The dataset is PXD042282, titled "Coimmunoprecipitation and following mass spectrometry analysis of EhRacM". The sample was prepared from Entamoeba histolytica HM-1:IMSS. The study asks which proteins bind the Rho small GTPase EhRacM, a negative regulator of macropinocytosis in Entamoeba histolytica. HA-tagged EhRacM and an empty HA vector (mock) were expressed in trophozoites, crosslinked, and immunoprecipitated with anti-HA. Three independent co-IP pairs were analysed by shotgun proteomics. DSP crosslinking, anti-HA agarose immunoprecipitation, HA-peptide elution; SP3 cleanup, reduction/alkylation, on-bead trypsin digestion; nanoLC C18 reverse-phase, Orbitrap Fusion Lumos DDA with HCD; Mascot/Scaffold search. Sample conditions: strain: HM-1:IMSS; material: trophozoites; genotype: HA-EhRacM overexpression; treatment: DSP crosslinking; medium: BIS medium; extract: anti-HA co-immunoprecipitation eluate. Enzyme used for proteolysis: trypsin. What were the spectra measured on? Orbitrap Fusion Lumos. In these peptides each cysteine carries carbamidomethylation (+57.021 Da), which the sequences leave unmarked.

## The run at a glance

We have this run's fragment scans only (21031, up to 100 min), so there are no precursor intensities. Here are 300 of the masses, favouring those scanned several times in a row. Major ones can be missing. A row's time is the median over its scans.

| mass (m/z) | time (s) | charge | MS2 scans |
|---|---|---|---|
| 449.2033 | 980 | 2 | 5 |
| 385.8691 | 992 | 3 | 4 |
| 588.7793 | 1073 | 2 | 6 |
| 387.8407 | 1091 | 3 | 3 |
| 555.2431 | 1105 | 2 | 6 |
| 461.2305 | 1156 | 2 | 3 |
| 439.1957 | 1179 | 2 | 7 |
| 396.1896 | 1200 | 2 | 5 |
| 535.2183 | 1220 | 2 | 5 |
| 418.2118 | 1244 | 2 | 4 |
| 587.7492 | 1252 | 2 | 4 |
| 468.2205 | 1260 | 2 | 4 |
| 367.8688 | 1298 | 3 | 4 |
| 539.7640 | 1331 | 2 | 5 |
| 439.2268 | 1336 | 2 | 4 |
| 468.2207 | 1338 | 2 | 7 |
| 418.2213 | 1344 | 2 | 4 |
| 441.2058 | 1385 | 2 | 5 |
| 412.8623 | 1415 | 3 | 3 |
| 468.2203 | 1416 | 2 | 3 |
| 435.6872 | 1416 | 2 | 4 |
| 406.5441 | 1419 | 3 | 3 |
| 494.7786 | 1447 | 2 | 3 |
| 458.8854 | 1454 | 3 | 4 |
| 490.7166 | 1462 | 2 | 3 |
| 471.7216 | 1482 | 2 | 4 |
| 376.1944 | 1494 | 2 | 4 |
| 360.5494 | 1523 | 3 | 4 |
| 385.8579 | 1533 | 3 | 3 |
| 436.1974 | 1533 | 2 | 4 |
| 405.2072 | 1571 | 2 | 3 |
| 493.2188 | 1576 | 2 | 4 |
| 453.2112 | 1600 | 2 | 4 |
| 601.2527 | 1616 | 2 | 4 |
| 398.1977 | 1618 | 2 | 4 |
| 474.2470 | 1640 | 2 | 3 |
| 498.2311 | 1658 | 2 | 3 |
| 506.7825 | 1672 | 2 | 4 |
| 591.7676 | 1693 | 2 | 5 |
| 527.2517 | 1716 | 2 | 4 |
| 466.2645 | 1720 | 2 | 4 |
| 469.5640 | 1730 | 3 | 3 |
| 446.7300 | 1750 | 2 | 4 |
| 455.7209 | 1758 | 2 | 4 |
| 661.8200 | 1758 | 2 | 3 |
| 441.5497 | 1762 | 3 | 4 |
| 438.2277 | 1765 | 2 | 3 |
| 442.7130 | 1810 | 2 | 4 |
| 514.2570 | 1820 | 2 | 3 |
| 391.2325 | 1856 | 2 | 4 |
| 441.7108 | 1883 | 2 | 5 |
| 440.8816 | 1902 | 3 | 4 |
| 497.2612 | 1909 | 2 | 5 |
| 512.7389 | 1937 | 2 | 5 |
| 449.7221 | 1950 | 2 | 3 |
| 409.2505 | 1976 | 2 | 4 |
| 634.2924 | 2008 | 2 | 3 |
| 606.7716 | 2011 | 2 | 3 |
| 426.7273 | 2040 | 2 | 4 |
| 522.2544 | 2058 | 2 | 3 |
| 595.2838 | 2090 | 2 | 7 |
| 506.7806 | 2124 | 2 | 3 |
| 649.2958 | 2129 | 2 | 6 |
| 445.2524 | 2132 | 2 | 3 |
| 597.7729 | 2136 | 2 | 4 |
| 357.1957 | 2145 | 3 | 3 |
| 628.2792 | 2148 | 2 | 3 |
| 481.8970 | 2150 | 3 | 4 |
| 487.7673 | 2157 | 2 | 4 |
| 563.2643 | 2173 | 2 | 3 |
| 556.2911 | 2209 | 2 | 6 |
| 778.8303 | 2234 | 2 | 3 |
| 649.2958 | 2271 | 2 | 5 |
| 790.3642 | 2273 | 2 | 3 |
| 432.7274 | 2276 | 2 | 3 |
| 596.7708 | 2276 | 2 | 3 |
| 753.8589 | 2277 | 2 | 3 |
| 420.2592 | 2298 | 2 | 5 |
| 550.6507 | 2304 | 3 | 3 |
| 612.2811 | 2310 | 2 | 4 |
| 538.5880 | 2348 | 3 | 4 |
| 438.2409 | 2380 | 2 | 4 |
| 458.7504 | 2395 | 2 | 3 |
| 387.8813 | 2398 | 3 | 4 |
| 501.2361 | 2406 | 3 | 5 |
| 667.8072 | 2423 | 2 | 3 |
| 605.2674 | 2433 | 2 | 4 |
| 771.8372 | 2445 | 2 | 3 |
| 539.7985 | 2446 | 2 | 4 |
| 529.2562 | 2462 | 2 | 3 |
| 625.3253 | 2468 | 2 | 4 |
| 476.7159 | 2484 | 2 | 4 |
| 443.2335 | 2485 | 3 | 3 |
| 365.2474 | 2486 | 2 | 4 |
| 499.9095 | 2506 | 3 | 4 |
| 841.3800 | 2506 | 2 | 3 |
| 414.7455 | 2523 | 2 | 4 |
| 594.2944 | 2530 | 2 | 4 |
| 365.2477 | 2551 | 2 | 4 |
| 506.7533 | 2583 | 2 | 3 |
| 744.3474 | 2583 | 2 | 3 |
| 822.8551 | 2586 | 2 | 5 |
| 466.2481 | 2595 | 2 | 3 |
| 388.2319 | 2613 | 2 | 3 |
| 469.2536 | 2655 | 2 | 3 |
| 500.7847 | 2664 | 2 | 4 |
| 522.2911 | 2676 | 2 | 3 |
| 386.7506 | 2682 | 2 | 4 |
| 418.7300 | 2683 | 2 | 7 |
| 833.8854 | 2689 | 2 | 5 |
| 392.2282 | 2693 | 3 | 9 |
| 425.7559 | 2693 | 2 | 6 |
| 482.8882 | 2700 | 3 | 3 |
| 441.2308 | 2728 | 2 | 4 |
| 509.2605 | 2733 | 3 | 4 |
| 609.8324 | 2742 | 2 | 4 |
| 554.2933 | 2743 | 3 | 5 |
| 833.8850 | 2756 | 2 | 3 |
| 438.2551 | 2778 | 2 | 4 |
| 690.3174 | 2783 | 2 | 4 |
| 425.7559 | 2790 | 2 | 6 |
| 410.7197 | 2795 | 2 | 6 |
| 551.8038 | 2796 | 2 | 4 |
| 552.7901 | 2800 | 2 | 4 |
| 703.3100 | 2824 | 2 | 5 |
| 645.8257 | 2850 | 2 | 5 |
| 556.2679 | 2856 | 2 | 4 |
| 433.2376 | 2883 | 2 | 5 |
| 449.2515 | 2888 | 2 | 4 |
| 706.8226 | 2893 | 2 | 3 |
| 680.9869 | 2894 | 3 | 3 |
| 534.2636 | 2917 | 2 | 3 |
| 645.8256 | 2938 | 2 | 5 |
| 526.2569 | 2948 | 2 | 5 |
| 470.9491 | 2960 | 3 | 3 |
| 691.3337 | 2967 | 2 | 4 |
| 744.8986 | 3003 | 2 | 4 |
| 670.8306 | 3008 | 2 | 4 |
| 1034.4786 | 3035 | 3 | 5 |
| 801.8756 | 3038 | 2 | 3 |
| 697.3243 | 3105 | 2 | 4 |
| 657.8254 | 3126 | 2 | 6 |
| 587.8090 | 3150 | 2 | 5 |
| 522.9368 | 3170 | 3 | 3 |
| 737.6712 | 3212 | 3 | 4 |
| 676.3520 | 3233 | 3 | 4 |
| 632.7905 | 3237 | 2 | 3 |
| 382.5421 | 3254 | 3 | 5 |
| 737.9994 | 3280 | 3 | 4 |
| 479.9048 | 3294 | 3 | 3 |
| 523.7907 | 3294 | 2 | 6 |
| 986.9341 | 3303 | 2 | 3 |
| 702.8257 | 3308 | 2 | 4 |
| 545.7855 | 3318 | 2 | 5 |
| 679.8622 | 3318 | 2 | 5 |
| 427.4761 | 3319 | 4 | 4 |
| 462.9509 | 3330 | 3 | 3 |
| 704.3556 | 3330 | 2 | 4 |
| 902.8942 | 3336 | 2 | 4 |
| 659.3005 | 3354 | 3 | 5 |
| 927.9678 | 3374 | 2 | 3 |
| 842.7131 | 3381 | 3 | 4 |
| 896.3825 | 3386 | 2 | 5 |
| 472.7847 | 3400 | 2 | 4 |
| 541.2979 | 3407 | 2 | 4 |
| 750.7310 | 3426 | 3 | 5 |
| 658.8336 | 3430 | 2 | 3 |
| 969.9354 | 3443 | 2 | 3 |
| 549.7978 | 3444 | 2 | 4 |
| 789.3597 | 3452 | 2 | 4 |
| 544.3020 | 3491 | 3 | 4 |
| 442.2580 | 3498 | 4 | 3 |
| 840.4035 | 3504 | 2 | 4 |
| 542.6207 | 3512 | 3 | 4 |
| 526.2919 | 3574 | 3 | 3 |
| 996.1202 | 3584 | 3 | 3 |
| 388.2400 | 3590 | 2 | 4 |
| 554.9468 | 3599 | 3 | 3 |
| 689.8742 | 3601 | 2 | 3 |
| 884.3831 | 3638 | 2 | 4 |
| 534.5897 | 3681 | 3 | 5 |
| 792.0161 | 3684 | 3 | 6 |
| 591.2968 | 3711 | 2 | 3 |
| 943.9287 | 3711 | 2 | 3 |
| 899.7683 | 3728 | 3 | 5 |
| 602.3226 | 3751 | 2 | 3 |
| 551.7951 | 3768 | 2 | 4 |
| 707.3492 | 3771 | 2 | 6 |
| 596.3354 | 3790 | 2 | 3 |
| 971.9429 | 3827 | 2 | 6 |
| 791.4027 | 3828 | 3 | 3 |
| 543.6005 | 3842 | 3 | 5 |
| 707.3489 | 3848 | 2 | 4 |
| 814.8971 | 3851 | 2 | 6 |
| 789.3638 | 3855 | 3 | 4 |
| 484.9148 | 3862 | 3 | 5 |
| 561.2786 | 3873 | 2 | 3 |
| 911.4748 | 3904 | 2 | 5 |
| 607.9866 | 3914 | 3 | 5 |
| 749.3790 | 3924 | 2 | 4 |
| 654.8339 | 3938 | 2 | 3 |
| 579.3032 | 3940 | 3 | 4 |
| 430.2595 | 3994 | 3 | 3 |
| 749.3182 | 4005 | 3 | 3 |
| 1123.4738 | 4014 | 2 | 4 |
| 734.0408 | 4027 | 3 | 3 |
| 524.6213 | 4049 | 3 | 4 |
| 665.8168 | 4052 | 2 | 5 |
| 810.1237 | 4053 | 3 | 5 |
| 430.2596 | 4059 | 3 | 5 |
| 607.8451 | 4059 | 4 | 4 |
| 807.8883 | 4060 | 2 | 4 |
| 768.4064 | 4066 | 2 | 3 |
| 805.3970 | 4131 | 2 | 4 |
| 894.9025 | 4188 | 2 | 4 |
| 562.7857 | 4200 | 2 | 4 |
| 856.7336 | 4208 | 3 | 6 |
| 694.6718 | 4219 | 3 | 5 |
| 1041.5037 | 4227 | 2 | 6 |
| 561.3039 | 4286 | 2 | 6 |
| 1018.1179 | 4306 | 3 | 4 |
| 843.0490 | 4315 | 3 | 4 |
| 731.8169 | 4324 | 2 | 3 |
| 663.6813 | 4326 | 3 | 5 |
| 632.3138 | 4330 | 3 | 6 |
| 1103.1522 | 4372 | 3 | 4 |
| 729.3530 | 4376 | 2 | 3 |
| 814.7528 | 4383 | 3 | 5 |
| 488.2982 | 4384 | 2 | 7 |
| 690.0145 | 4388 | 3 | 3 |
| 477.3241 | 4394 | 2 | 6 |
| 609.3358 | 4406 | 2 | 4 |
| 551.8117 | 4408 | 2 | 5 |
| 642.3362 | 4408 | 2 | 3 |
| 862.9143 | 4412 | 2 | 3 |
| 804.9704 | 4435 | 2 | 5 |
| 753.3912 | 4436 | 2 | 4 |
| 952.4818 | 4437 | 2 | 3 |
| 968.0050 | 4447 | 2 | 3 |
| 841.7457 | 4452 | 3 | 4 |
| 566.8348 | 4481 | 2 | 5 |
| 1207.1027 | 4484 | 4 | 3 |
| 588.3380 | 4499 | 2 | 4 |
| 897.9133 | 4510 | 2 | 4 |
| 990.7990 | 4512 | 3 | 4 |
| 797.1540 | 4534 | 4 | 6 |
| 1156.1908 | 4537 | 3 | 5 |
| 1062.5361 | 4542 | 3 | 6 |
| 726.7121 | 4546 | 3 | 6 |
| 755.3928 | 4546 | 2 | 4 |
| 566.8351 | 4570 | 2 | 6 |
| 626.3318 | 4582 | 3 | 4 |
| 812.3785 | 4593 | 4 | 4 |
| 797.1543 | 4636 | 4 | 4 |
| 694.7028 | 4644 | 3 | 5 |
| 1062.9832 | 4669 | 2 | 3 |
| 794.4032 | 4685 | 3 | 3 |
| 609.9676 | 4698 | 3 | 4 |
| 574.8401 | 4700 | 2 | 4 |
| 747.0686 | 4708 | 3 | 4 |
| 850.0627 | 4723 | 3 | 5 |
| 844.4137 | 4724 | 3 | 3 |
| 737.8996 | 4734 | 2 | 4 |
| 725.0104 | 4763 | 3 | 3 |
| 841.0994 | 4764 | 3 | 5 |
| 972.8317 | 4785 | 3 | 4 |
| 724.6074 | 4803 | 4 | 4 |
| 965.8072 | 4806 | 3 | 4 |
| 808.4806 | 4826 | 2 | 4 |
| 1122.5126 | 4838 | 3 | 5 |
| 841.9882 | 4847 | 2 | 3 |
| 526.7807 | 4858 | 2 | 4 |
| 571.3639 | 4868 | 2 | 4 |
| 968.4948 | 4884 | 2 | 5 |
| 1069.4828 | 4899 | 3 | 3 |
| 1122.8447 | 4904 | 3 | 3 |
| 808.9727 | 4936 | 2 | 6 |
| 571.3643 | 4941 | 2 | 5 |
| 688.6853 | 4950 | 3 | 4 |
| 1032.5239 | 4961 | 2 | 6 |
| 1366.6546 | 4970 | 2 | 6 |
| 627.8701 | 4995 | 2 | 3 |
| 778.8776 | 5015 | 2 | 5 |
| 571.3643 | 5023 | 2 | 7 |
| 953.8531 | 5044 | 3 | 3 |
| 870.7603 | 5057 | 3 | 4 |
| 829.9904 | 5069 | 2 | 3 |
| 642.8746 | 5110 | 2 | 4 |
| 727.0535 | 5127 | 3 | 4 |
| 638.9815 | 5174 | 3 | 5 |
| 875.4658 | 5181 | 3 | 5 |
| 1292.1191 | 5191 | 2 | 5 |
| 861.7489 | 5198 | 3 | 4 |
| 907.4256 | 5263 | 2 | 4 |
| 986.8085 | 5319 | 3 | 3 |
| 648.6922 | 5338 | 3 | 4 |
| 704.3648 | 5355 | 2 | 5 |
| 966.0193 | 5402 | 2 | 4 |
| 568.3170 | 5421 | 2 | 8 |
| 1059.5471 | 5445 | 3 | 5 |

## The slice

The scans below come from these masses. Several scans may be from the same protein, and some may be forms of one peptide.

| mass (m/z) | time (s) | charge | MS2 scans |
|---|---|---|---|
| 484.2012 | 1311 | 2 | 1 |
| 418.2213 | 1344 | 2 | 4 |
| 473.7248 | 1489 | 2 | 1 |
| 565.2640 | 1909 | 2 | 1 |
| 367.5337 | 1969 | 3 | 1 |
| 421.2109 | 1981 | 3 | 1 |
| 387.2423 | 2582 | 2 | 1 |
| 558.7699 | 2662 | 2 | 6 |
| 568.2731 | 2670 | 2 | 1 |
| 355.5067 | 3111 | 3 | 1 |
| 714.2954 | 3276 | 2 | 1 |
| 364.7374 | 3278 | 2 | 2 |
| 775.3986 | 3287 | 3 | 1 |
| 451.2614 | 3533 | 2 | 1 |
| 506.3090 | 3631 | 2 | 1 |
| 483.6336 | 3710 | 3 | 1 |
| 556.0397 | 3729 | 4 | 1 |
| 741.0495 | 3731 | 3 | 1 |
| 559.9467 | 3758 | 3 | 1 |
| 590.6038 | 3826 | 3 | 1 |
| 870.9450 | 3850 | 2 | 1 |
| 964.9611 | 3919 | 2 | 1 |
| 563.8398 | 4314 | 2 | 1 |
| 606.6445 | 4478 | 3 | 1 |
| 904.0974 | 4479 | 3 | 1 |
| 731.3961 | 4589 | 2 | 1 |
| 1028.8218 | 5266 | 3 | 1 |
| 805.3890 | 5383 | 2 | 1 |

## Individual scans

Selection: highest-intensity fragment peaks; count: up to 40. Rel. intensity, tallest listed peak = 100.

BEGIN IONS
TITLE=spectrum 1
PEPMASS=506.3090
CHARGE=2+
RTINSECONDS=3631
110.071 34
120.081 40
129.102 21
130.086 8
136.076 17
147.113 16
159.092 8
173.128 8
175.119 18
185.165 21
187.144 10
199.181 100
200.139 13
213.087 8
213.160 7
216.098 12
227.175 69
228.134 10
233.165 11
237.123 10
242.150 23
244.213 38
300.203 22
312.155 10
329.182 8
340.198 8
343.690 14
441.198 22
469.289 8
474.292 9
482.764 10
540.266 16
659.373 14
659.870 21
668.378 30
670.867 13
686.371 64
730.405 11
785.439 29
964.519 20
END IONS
Identified fragments: 129.102 (y1-H2O), 130.086 (y1-NH3), 147.113 (y1), 199.181 (a2), 227.175 (b2), 312.155 (internal-VPD), 343.690 (y6++), 441.198 (internal-PDVE), 474.292 (y4), 540.266 (internal-PDVEV), 686.371 (y6), 785.439 (y7)
Proposed peptide: LIVPDVEVK [0.99]
Protein: Uncharacterized protein (EHI_120860, C4M7Q2)

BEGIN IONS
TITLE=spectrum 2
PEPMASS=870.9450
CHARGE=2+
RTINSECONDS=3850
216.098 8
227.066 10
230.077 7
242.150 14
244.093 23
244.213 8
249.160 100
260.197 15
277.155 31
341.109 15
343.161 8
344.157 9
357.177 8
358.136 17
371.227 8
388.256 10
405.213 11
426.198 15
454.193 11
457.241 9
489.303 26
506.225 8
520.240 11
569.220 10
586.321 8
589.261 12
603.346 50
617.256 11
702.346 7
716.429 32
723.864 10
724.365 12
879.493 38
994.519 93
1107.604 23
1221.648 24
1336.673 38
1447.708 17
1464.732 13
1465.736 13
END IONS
Identified fragments: 216.098 (internal-NT), 230.077 (internal-DN), 242.150 (internal-LQ), 244.093 (internal-QD), 249.160 (a2), 260.197 (y2), 277.155 (b2), 343.161 (internal-DNI), 344.157 (internal-NTQ), 357.177 (internal-LQD), 358.136 (internal-QDN), 371.227 (y3-NH3), 388.256 (y3), 405.213 (b3), 457.241 (internal-INTQ), 489.303 (y4), 506.225 (internal-NIDY), 520.240 (b4), 586.321 (y5-NH3), 603.346 (y5), 617.256 (b5-NH3), 716.429 (y6), 723.864 (y12-H2O++), 724.365 (y12-H2O++ M+1), 879.493 (y7), 994.519 (y8), 1107.604 (y9), 1221.648 (y10), 1336.673 (y11), 1447.708 (y12-NH3), 1464.732 (y12), 1465.736 (y12 M+1)
Proposed peptide: YLQDNIDYINTQIK [0.99]
Protein: Phospholipase B-like (EHI_118820, C4LYN0)

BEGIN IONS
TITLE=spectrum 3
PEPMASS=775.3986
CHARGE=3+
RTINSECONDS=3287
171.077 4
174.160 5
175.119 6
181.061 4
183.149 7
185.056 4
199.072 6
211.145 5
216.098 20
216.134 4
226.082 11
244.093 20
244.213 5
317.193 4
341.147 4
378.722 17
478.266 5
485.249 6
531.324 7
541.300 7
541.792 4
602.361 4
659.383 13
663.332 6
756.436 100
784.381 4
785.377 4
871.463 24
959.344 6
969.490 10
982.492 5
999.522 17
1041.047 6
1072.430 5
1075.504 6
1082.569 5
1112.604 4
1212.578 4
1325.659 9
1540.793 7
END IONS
Identified fragments: 175.119 (y1), 183.149 (internal-PL-CO), 211.145 (internal-PL), 216.098 (a2), 216.134 (internal-SK), 226.082 (b2-H2O), 244.093 (b2), 317.193 (y3), 341.147 (b3), 378.722 (y8++), 531.324 (y5), 541.300 (internal-PLSKD), 602.361 (y6), 659.383 (y7), 663.332 (b12++), 756.436 (y8), 784.381 (b7), 871.463 (y9), 982.492 (b9), 999.522 (y10), 1041.047 (y20++), 1112.604 (y11), 1212.578 (b11), 1325.659 (b12), 1540.793 (y15)
Proposed peptide: NEPLSKDPTTELQDPGATIAAR [0.99]
Protein: Phospholipase B-like (EHI_118820, C4LYN0)

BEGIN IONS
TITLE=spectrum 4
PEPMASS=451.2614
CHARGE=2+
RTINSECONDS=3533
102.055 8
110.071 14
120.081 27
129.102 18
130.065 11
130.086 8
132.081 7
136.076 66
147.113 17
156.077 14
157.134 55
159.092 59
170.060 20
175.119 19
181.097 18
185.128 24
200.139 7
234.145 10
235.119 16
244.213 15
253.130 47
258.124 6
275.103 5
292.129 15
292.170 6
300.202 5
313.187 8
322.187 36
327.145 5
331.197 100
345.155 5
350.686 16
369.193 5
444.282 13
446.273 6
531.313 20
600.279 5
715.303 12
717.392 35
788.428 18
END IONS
Identified fragments: 129.102 (y1-H2O), 130.086 (y1-NH3), 147.113 (y1), 157.134 (a2), 159.092 (imm(W)), 185.128 (b2), 234.145 (y2), 258.124 (internal-AW), 313.187 (y3-H2O), 327.145 (internal-AWS-H2O), 331.197 (y3), 345.155 (internal-AWS), 350.686 (y6-NH3++), 444.282 (y4), 531.313 (y5), 717.392 (y6), 788.428 (y7)
Proposed peptide: LAWSIPSK [0.99]
Protein: Protein TRANSPARENT TESTA GLABRA (EHI_105120, C4M117)

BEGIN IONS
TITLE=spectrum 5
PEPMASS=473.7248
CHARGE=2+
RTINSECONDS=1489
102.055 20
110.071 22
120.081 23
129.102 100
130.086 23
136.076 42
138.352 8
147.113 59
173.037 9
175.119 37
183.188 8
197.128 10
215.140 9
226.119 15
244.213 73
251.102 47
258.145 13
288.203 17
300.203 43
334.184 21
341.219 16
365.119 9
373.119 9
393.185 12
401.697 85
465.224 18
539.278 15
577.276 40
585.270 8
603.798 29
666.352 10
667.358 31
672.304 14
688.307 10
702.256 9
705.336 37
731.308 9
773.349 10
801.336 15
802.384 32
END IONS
Identified fragments: 102.055 (imm(E)), 175.119 (y1), 288.203 (y2), 393.185 (y6-NH3++), 401.697 (y6++), 577.276 (y4), 688.307 (y5-NH3), 705.336 (y5), 802.384 (y6)
Proposed peptide: GSPQCEIR [0.90]
Protein: Endoplasmic reticulum-golgi intermediate compartment protein 3 (EHI_079180, C4M7R2)

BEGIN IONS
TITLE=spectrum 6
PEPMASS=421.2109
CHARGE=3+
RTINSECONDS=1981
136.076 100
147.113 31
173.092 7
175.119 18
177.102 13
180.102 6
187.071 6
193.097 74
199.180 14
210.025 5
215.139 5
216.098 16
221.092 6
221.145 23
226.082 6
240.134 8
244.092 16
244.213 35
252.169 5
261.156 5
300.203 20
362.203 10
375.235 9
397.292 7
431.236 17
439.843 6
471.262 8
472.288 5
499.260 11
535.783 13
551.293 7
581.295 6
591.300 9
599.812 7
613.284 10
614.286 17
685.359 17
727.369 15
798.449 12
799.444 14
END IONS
Identified fragments: 136.076 (imm(Y)), 147.113 (y1), 173.092 (y3-NH3++), 193.097 (a2), 216.098 (internal-TN), 221.092 (b2), 226.082 (internal-NE-H2O), 244.092 (internal-NE), 261.156 (y2), 362.203 (y3), 499.260 (y4), 581.295 (y5-NH3), 685.359 (y6), 798.449 (y7)
Proposed peptide: GYNELSVHTNK [0.99]
Protein: Phospholipase B-like (EHI_118820, C4LYN0)

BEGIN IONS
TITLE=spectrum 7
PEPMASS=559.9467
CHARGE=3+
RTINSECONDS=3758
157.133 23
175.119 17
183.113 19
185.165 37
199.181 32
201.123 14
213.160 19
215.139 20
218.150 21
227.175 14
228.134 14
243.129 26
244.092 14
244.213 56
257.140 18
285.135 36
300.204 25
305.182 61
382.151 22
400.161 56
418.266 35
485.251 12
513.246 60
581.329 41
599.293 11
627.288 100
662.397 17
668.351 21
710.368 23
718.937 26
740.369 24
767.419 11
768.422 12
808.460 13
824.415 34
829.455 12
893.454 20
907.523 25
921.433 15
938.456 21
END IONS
Identified fragments: 201.123 (y2-NH3), 218.150 (y2), 228.134 (internal-IN), 244.092 (internal-NE), 257.140 (a2), 285.135 (b2), 305.182 (y3), 382.151 (b3-H2O), 400.161 (b3), 418.266 (y4), 485.251 (a4), 513.246 (b4), 581.329 (y5), 599.293 (a5), 627.288 (b5), 710.368 (y6), 740.369 (b6), 824.415 (y7), 921.433 (y8-NH3), 938.456 (y8)
Proposed peptide: HFDINLNNEYLSAK [0.99]
Protein: Phospholipase B-like (EHI_118820, C4LYN0)

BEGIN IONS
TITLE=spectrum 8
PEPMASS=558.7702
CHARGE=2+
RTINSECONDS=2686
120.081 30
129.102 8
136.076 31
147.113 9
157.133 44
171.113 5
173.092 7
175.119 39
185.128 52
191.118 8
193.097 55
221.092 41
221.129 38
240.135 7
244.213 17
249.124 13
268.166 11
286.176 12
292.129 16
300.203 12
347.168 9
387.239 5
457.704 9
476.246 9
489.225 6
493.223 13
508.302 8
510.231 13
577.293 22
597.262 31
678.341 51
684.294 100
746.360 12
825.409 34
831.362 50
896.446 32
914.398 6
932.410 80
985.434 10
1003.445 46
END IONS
Identified fragments: 120.081 (imm(F)), 136.076 (imm(Y)), 157.133 (a2), 173.092 (internal-AT), 175.119 (y1), 185.128 (b2), 221.129 (internal-TF-CO), 249.124 (internal-TF), 268.166 (b3-H2O), 286.176 (b3), 347.168 (y3), 457.704 (y8-H2O++), 493.223 (y9-H2O++), 510.231 (y4), 597.262 (y5), 684.294 (y6), 831.362 (y7), 914.398 (y8-H2O), 932.410 (y8), 985.434 (y9-H2O), 1003.445 (y9)
Proposed peptide: IATFSSYGDR [0.99]
Protein: Protein TRANSPARENT TESTA GLABRA (EHI_105120, C4M117)
Further peaks fit a co-eluting peptide: GYAFTTTAER [z=2] - 221.092 (b2), 292.129 (b3), 476.246 (y4), 577.293 (y5), 678.341 (y6), 825.409 (y7), 896.446 (y8)

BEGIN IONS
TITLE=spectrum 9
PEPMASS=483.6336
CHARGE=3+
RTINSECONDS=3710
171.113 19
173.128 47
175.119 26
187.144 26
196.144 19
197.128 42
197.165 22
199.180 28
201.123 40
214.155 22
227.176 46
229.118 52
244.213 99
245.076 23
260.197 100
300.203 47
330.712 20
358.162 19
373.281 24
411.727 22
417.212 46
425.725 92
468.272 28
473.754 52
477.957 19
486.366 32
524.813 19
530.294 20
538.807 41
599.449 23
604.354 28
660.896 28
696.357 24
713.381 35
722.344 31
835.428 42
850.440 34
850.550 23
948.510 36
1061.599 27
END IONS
Identified fragments: 187.144 (y3++), 199.180 (internal-LI-CO), 201.123 (internal-LD-CO), 227.176 (internal-LI), 229.118 (internal-LD), 245.076 (internal-DE), 260.197 (y2), 358.162 (internal-LDE), 373.281 (y3), 417.212 (b7-NH3++), 425.725 (b7++), 473.754 (b8-NH3++), 477.957 (precursor-NH3+++), 486.366 (y4), 530.294 (b9-NH3++), 538.807 (b9++), 599.449 (y5), 604.354 (y10++), 660.896 (y11++), 696.357 (b6-NH3), 713.381 (b6), 850.440 (b7), 850.550 (y7)
Proposed peptide: KLDEINHLILIK [0.99]
Protein: Uncharacterized protein (EHI_120860, C4M7Q2)

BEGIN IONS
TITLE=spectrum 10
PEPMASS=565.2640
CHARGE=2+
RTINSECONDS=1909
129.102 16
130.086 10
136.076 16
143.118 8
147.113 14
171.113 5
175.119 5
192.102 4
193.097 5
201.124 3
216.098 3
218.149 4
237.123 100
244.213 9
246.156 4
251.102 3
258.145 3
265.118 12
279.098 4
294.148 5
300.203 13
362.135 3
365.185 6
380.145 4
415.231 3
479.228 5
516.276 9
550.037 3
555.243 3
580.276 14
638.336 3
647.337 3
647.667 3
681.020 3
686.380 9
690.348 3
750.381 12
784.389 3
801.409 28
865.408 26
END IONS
Identified fragments: 129.102 (y1-H2O), 130.086 (y1-NH3), 136.076 (imm(Y)), 143.118 (internal-GI-CO), 147.113 (y1), 171.113 (internal-GI), 216.098 (internal-TN), 237.123 (a2), 251.102 (internal-YD-CO), 265.118 (b2), 279.098 (internal-YD), 294.148 (y2), 362.135 (b3-H2O), 365.185 (y3), 380.145 (b3), 415.231 (y4-CH4SO), 479.228 (y4), 516.276 (y5-CH4SO), 580.276 (y5), 686.380 (y7-CH4SO), 750.381 (y7), 801.409 (y8-CH4SO), 865.408 (y8)
Proposed peptide: TYDGITNAM(ox)K [0.99]
Protein: Uncharacterized protein (EHI_120860, C4M7Q2)

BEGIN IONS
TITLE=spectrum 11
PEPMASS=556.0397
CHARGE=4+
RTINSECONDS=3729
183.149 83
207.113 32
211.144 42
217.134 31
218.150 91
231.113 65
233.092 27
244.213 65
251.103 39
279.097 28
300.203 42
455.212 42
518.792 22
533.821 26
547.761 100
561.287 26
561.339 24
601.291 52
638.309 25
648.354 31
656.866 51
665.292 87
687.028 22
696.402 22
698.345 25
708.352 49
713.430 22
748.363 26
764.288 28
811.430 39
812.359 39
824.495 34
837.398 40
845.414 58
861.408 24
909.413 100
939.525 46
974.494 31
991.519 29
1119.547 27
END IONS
Identified fragments: 218.150 (y2), 251.103 (a2), 279.097 (b2), 455.212 (y8++), 601.291 (y6-CH4SO), 648.354 (y17+++), 656.866 (b11++), 665.292 (y6), 748.363 (y7-CH4SO), 812.359 (y7), 845.414 (y8-CH4SO), 861.408 (b7), 909.413 (y8), 974.494 (b8), 1119.547 (y10)
Proposed peptide: YDLRPSELKPLPFGQM(ox)DAK [0.90]
Protein: Phospholipase B-like (EHI_118820, C4LYN0)

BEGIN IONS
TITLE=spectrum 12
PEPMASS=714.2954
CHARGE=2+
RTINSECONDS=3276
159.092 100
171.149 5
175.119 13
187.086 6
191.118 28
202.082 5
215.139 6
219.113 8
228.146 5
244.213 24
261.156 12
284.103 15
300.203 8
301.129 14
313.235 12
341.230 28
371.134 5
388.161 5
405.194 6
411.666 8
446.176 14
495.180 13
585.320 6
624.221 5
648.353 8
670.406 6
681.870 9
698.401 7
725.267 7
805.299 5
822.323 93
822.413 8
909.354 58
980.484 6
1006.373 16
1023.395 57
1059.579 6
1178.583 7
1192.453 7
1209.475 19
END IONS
Identified fragments: 159.092 (imm(W)), 175.119 (y1), 191.118 (a2), 202.082 (internal-NS), 219.113 (b2), 301.129 (internal-WN), 388.161 (internal-WNS), 405.194 (b3), 411.666 (y6++), 446.176 (y7-H2O++), 495.180 (y3), 624.221 (y4), 725.267 (y5), 805.299 (y6-NH3), 822.323 (y6), 909.354 (y7), 1006.373 (y8-NH3), 1023.395 (y8), 1192.453 (y9-NH3), 1209.475 (y9)
Proposed peptide: AFWNSPTECCR [0.99]
Protein: Phospholipase B-like (EHI_118820, C4LYN0)

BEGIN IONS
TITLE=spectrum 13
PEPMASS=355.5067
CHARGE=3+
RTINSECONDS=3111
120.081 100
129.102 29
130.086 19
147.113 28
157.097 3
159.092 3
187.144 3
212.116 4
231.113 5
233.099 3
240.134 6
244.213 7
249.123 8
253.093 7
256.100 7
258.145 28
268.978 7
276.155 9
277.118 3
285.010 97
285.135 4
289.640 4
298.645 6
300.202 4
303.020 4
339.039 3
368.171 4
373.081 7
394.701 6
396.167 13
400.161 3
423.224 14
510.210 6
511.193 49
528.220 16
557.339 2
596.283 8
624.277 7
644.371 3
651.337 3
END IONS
Identified fragments: 120.081 (imm(F)), 129.102 (y1-H2O), 130.086 (y1-NH3), 147.113 (y1), 212.116 (y3++), 249.123 (a2), 253.093 (internal-HD), 256.100 (b4-H2O++), 258.145 (y2-H2O), 276.155 (y2), 277.118 (b2), 285.135 (internal-FH), 394.701 (y6++), 396.167 (b3-H2O), 400.161 (internal-FHD), 423.224 (y3), 511.193 (b4-H2O), 624.277 (b5-H2O), 651.337 (y5)
Proposed peptide: EFHDIFEK [0.99]
Protein: Phospholipase B-like (EHI_118820, C4LYN0)

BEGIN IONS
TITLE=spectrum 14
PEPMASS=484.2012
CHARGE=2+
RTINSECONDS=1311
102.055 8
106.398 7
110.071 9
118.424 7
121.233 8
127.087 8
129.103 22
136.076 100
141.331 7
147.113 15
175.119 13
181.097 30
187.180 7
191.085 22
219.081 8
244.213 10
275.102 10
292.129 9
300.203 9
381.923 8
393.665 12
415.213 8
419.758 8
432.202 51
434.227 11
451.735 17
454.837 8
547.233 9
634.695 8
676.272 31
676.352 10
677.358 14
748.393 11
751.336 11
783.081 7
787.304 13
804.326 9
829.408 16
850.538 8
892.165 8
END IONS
Identified fragments: 102.055 (imm(E)), 136.076 (imm(Y)), 175.119 (y1), 275.102 (b2-NH3), 292.129 (b2), 393.665 (y6-H2O++), 432.202 (y3), 547.233 (y4), 676.272 (y5), 787.304 (y6-NH3), 804.326 (y6)
Proposed peptide: YQEDPCR [0.99]
Protein: Uncharacterized protein (EHI_120860, C4M7Q2)

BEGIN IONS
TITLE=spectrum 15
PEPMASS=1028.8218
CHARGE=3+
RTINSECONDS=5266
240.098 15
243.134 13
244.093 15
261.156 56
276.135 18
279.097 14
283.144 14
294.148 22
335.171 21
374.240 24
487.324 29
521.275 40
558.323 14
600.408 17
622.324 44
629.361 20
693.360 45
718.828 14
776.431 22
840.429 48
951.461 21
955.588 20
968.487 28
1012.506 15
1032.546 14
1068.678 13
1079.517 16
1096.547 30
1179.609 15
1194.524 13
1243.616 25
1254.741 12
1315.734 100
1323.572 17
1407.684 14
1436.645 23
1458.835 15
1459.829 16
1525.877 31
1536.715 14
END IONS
Identified fragments: 243.134 (internal-EL), 276.135 (internal-FQ), 279.097 (internal-YD), 294.148 (y2), 521.275 (y5), 558.323 (y6-CH4SO), 622.324 (y6), 629.361 (y7-CH4SO), 693.360 (y7), 718.828 (b14++), 776.431 (y8-CH4SO), 840.429 (y8), 951.461 (y9-NH3), 968.487 (y9), 1032.546 (y10-CH4SO), 1079.517 (y10-NH3), 1096.547 (y10), 1179.609 (y11-CH4SO), 1194.524 (b12), 1243.616 (y11), 1323.572 (b13), 1436.645 (b14)
Proposed peptide: AGAYDSADDTKVELLEYFQQFATGGIM(ox)K [0.90]
Protein: Uncharacterized protein (EHI_120860, C4M7Q2)
Further peaks fit a co-eluting peptide: FVGNYIASSSNETQQGFDAIQNILLINK [z=3] - 261.156 (y2), 374.240 (y3), 487.324 (y4), 600.408 (y5), 955.588 (y8), 1068.678 (y9), 1254.741 (y11), 1458.835 (y13)

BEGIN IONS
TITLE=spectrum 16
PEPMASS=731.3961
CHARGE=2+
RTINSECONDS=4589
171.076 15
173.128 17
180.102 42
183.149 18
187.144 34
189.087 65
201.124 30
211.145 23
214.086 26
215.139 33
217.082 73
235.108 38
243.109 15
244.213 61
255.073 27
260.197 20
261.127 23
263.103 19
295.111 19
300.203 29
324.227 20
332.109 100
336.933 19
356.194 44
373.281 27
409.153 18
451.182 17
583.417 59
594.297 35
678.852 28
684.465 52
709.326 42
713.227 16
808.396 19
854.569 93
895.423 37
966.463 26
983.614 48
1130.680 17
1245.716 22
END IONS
Identified fragments: 183.149 (internal-PI-CO), 187.144 (internal-IT-CO), 189.087 (a2), 211.145 (internal-PI), 215.139 (internal-IT), 217.082 (b2), 235.108 (internal-DF-CO), 260.197 (y2), 263.103 (internal-DF), 324.227 (internal-PIL), 332.109 (b3), 373.281 (y3), 583.417 (y5), 684.465 (y6), 854.569 (y8), 983.614 (y9), 1130.680 (y10), 1245.716 (y11)
Proposed peptide: SEDFEGITPILLK [0.99]
Protein: Uncharacterized protein (EHI_120860, C4M7Q2)

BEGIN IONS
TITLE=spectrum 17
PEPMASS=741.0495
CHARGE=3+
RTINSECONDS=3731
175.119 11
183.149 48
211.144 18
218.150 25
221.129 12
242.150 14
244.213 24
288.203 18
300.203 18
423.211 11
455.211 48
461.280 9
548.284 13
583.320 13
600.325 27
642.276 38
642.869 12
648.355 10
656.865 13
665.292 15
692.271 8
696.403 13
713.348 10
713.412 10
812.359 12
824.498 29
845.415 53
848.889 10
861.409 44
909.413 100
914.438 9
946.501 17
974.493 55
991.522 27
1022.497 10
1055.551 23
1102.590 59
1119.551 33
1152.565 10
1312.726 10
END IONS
The same neutral mass as scan 11, in a different charge state and at about the same time. The peaks in common include that scan's b8, b11++, y2, y6, y7, y8, y8++ and y10.
Identified fragments: 183.149 (internal-PL-CO), 211.144 (internal-PL), 218.150 (y2), 423.211 (y8-CH4SO++), 455.211 (y8++), 548.284 (b4), 600.325 (b10++), 648.355 (b11-NH3++), 656.865 (b11++), 665.292 (y6), 692.271 (internal-PFGQM(ox)D), 812.359 (y7), 845.415 (y8-CH4SO), 861.409 (b7), 909.413 (y8), 946.501 (a8), 974.493 (b8), 1022.497 (y9), 1055.551 (y10-CH4SO), 1102.590 (b9), 1119.551 (y10), 1312.726 (b11)
Proposed peptide: YDLRPSELKPLPFGQM(ox)DAK [0.99]
Protein: Phospholipase B-like (EHI_118820, C4LYN0)

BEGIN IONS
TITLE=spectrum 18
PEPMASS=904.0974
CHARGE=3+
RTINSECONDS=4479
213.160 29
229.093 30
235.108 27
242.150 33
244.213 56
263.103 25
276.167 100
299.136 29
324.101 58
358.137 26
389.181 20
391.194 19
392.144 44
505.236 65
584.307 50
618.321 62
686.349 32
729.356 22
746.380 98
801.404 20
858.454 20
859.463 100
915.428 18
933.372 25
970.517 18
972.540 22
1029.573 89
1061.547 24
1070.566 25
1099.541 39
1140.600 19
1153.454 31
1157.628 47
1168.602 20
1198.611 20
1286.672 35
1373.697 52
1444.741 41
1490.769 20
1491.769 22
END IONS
Identified fragments: 242.150 (internal-LQ), 276.167 (y2), 299.136 (internal-PNS), 324.101 (b2), 391.194 (y3), 505.236 (y4), 618.321 (y5), 729.356 (y6-NH3), 746.380 (y6), 859.463 (y7), 933.372 (b8), 972.540 (y8), 1029.573 (y9), 1140.600 (y10-NH3), 1153.454 (b10), 1157.628 (y10), 1286.672 (y11), 1373.697 (y12), 1444.741 (y13)
Proposed peptide: YCPNSPDVYGIASEQGLLQLNDTR [0.99]
Protein: Protein TRANSPARENT TESTA GLABRA (EHI_105120, C4M117)

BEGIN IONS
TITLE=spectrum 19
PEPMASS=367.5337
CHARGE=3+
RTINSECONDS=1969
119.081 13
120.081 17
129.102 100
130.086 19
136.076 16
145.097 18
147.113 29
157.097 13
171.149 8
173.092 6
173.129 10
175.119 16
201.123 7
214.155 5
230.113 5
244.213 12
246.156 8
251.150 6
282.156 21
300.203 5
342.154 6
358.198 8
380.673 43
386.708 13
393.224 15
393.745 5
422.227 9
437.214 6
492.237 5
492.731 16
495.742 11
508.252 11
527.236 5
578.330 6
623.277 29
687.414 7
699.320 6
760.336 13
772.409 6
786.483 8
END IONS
Identified fragments: 120.081 (imm(F)), 129.102 (a2), 130.086 (y1-NH3), 147.113 (y1), 157.097 (b2), 358.198 (y6++), 386.708 (y7++), 422.227 (y8++), 578.330 (y5), 772.409 (y7)
Proposed peptide: GVTAGHNFAVK [0.99]
Protein: Phospholipase B-like (EHI_118820, C4LYN0)
Further peaks fit a co-eluting peptide: TQIHDDFAR [z=3] - 175.119 (y1), 230.113 (b2), 246.156 (y2), 393.224 (y3), 508.252 (y4), 623.277 (y5), 760.336 (y6)

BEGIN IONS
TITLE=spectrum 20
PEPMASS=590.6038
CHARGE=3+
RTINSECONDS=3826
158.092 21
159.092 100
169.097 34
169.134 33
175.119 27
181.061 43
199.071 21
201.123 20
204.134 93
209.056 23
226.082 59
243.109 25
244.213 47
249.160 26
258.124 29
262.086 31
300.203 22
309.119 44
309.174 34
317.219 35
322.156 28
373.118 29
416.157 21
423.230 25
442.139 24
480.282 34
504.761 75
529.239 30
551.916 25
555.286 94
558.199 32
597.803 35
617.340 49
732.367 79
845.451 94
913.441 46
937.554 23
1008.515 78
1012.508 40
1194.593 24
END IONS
Identified fragments: 159.092 (imm(W)), 204.134 (y2), 226.082 (b2-H2O), 258.124 (internal-AW), 262.086 (internal-NM(ox)), 309.174 (y5++), 317.219 (y3), 373.118 (b3-H2O), 416.157 (internal-DHY), 423.230 (y7++), 480.282 (y4), 504.761 (y8++), 529.239 (internal-YLDH), 558.199 (b5-H2O), 597.803 (y9++), 617.340 (y5), 732.367 (y6), 845.451 (y7), 1008.515 (y8), 1194.593 (y9)
Proposed peptide: ENM(ox)NAWYLDHYLGK [0.99]
Protein: Phospholipase B-like (EHI_118820, C4LYN0)

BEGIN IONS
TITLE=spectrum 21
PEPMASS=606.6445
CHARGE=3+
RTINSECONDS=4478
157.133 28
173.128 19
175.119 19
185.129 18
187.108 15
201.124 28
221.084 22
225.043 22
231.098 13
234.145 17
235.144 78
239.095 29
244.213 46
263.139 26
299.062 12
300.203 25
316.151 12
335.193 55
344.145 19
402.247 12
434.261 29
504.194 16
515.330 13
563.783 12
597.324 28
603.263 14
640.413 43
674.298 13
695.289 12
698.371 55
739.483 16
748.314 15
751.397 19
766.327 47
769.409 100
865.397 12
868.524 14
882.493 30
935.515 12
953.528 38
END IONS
Identified fragments: 157.133 (internal-AI-CO), 173.128 (internal-VT-CO), 185.129 (internal-AI), 187.108 (internal-VS), 201.124 (internal-VT), 231.098 (internal-TE), 234.145 (y2), 235.144 (a2), 263.139 (b2), 335.193 (y3), 434.261 (y4), 597.324 (y5), 695.289 (b6), 698.371 (y6), 748.314 (b7-H2O), 751.397 (y7-H2O), 766.327 (b7), 769.409 (y7), 865.397 (b8), 882.493 (y8), 935.515 (y9-H2O), 953.528 (y9)
Proposed peptide: YVSDTEAVAIATYVTSK [0.99]
Protein: Phospholipase B-like (EHI_118820, C4LYN0)

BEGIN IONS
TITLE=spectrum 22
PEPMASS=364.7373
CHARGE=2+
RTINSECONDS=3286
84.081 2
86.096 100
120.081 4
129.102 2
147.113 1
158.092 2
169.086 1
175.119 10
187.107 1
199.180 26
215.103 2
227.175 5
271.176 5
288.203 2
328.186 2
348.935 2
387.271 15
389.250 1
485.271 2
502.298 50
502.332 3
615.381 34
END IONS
Identified fragments: 84.081 (imm(K-NH3)), 86.096 (imm(L/I)), 129.102 (y1-H2O), 147.113 (y1), 199.180 (a2), 227.175 (b2), 485.271 (y5-NH3), 502.298 (y5), 615.381 (y6)
Proposed peptide: IIINGAK [0.30]; alternatively LIQGGLK [0.20]; alternatively another sequence or form [0.50]

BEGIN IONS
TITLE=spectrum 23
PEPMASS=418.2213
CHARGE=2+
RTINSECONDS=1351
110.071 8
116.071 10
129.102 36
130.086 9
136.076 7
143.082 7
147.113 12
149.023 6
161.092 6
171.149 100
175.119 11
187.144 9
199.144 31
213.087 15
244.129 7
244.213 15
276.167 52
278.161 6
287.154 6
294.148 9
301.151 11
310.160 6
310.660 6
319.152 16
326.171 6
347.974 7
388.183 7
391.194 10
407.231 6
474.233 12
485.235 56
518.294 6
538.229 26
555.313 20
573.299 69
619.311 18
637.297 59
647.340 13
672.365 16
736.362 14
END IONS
Identified fragments: 171.149 (a2), 175.119 (y1), 199.144 (b2), 276.167 (y2), 287.154 (y5-CH4SO++), 319.152 (y5++), 391.194 (y3), 474.233 (y4-CH4SO), 538.229 (y4), 573.299 (y5-CH4SO), 637.297 (y5), 672.365 (y6-CH4SO), 736.362 (y6)
Proposed peptide: VVVM(ox)DTR [0.99]
Protein: Protein TRANSPARENT TESTA GLABRA (EHI_105120, C4M117)

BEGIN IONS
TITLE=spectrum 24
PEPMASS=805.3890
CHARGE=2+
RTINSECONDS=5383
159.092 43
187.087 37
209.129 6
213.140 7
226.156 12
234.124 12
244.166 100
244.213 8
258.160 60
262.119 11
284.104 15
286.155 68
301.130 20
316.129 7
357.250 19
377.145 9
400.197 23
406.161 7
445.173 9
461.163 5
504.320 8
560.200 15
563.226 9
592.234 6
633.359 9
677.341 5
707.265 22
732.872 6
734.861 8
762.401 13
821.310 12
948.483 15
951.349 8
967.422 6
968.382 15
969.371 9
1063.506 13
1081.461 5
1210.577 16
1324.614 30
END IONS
Identified fragments: 159.092 (imm(W)), 226.156 (y2-H2O), 234.124 (internal-NF-CO), 244.166 (y2), 258.160 (a2), 262.119 (internal-NF), 286.155 (b2), 301.130 (internal-WN), 316.129 (internal-WE), 357.250 (y3), 377.145 (internal-NFD), 400.197 (b3), 406.161 (internal-EEF), 445.173 (internal-WEE), 504.320 (y4), 560.200 (internal-DWEE), 563.226 (internal-WNFD), 633.359 (y5), 762.401 (y6), 948.483 (y7), 1063.506 (y8), 1210.577 (y9), 1324.614 (y10)
Proposed peptide: VWNFDWEEFIPK [0.99]
Protein: Phospholipase B-like (EHI_118820, C4LYN0)

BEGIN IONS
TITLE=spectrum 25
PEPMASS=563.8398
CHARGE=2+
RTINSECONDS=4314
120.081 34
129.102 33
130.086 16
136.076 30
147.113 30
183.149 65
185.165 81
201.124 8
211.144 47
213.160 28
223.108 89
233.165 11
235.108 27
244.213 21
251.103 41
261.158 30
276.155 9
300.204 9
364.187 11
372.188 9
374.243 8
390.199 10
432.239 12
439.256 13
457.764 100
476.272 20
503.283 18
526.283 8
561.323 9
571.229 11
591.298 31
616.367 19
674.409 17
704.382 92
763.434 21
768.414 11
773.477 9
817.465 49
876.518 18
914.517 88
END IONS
Identified fragments: 129.102 (y1-H2O), 130.086 (y1-NH3), 147.113 (y1), 183.149 (internal-LP-CO), 185.165 (a2), 201.124 (internal-SL), 211.144 (internal-LP), 213.160 (b2), 276.155 (y2), 439.256 (internal-PLID), 457.764 (y8++), 476.272 (y4), 526.283 (internal-PLIDS), 591.298 (y5), 704.382 (y6), 817.465 (y7), 914.517 (y8)
Proposed peptide: VLPLIDSLEK [0.99]
Protein: Uncharacterized protein (EHI_120860, C4M7Q2)

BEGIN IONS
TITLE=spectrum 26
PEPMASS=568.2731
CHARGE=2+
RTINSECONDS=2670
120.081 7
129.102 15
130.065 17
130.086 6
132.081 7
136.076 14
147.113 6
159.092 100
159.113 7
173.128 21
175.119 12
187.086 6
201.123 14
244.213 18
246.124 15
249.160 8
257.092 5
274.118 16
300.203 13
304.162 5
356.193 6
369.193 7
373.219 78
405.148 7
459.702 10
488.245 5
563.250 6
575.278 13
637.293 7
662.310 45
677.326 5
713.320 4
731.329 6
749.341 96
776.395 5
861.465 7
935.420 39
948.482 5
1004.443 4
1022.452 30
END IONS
Identified fragments: 159.092 (imm(W)), 173.128 (a2), 175.119 (y1), 201.123 (b2), 246.124 (internal-SW-CO), 274.118 (internal-SW), 356.193 (y3-NH3), 369.193 (b3-H2O), 373.219 (y3), 459.702 (y8-NH3++), 488.245 (y4), 575.278 (y5), 662.310 (y6), 731.329 (y7-H2O), 749.341 (y7), 935.420 (y8), 1004.443 (y9-H2O), 1022.452 (y9)
Proposed peptide: LSWSSSDPTR [0.99]
Protein: Protein TRANSPARENT TESTA GLABRA (EHI_105120, C4M117)

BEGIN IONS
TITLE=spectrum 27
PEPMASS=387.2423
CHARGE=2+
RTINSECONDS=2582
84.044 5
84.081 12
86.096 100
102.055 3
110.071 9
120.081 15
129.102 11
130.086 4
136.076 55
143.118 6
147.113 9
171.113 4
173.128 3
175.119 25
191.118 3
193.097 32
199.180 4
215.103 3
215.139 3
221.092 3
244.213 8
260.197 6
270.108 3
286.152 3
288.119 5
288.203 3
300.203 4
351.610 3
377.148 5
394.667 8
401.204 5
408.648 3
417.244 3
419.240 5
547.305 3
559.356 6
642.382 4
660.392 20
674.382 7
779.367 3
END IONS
Identified fragments: 84.044 (imm(E-H2O)), 84.081 (imm(K-NH3)), 86.096 (imm(L/I)), 102.055 (imm(E)), 129.102 (y1-H2O), 130.086 (y1-NH3), 143.118 (a2), 147.113 (y1), 171.113 (b2), 260.197 (y2), 270.108 (internal-GTE-H2O), 288.119 (internal-GTE), 401.204 (b4), 642.382 (y6-H2O), 660.392 (y6)
Proposed peptide: IGTEILK [0.98]
Protein: Uncharacterized protein (EHI_120860, C4M7Q2)

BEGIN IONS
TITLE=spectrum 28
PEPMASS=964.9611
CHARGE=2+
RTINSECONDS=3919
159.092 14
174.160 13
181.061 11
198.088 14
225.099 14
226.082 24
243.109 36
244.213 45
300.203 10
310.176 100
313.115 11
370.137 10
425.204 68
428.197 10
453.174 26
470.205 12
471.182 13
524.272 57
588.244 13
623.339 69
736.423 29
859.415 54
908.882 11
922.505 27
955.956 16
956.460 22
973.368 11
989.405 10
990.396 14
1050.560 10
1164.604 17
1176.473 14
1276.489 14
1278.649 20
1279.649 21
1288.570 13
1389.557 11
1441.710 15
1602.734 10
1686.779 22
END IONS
Identified fragments: 159.092 (imm(W)), 225.099 (b2-H2O), 226.082 (b2-NH3), 243.109 (b2), 310.176 (y2), 313.115 (b3-NH3), 370.137 (b4-NH3), 425.204 (y3), 471.182 (b5-NH3), 524.272 (y4), 623.339 (y5), 736.423 (y6), 922.505 (y7), 955.956 (precursor-H2O++), 956.460 (precursor-H2O++ M+1), 989.405 (b9-H2O), 990.396 (b9-NH3), 1050.560 (y8), 1164.604 (y9), 1176.473 (b10-NH3), 1278.649 (y10), 1279.649 (y10 M+1), 1288.570 (b11-H2O), 1441.710 (y11)
Proposed peptide: QNSGTYNNQWIVVDYK [0.99]
Protein: Phospholipase B-like (EHI_118820, C4LYN0)
Further peaks fit a co-eluting peptide: LPGCLLCSDDDTICYK [z=2] - 428.197 (b4), 470.205 (y3), 1276.489 (y10), 1389.557 (y11)

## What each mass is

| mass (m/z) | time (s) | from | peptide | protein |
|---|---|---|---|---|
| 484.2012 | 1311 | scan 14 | YQEDPCR | Uncharacterized protein (C4M7Q2) |
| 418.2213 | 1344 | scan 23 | VVVM(ox)DTR | Protein TRANSPARENT TESTA GLABRA (C4M117) |
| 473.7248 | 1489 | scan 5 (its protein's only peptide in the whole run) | GSPQCEIR | Endoplasmic reticulum-golgi intermediate compartment protein 3 (C4M7R2) (rests on one peptide) |
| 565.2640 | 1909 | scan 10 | TYDGITNAM(ox)K | Uncharacterized protein (C4M7Q2) |
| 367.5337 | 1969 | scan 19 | GVTAGHNFAVK | Phospholipase B-like (C4LYN0) |
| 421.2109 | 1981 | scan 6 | GYNELSVHTNK | Phospholipase B-like (C4LYN0) |
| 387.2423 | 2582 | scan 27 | IGTEILK | Uncharacterized protein (C4M7Q2) |
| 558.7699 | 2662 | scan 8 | IATFSSYGDR | Protein TRANSPARENT TESTA GLABRA (C4M117) |
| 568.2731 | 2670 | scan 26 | LSWSSSDPTR | Protein TRANSPARENT TESTA GLABRA (C4M117) |
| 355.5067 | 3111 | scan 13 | EFHDIFEK | Phospholipase B-like (C4LYN0) |
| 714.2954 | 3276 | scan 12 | AFWNSPTECCR | Phospholipase B-like (C4LYN0) |
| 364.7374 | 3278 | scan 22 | IIINGAK (only a guess) | - |
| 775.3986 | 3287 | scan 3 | NEPLSKDPTTELQDPGATIAAR | Phospholipase B-like (C4LYN0) |
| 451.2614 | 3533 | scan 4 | LAWSIPSK | Protein TRANSPARENT TESTA GLABRA (C4M117) |
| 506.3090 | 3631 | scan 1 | LIVPDVEVK | Uncharacterized protein (C4M7Q2) |
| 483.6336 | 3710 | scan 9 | KLDEINHLILIK | Uncharacterized protein (C4M7Q2) |
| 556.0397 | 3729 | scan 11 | YDLRPSELKPLPFGQM(ox)DAK | Phospholipase B-like (C4LYN0) |
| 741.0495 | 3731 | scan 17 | YDLRPSELKPLPFGQM(ox)DAK | Phospholipase B-like (C4LYN0) |
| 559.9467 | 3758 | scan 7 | HFDINLNNEYLSAK | Phospholipase B-like (C4LYN0) |
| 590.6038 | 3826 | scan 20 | ENM(ox)NAWYLDHYLGK | Phospholipase B-like (C4LYN0) |
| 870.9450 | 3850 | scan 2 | YLQDNIDYINTQIK | Phospholipase B-like (C4LYN0) |
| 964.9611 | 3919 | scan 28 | QNSGTYNNQWIVVDYK | Phospholipase B-like (C4LYN0) |
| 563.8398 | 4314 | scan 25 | VLPLIDSLEK | Uncharacterized protein (C4M7Q2) |
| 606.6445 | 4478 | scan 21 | YVSDTEAVAIATYVTSK | Phospholipase B-like (C4LYN0) |
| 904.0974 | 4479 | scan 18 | YCPNSPDVYGIASEQGLLQLNDTR | Protein TRANSPARENT TESTA GLABRA (C4M117) |
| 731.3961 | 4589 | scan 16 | SEDFEGITPILLK | Uncharacterized protein (C4M7Q2) |
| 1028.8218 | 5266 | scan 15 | AGAYDSADDTKVELLEYFQQFATGGIM(ox)K | Uncharacterized protein (C4M7Q2) |
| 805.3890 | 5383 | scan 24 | VWNFDWEEFIPK | Phospholipase B-like (C4LYN0) |

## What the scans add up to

- Scans 1, 9, 10, 14, 15, 16, 25 and 27: 8 peptides of Uncharacterized protein (EHI_120860, C4M7Q2). These scans cover residues 263-275, 283-292, 296-330, 643-649, 682-691, 769-777 and 782-793 of its 880 residues.
- Scans 2, 3, 6, 7, 11, 12, 13, 17, 19, 20, 21, 24 and 28: 12 peptides of Phospholipase B-like (EHI_118820, C4LYN0). These scans cover residues 33-49, 53-63, 91-104, 115-128, 148-158, 251-264, 329-352, 417-427, 455-495 and 541-552 of its 552 residues.
- Scans 4, 8, 18, 23 and 26: 5 peptides of Protein TRANSPARENT TESTA GLABRA (EHI_105120, C4M117). These scans cover residues 154-161, 169-192 and 212-238 of its 326 residues.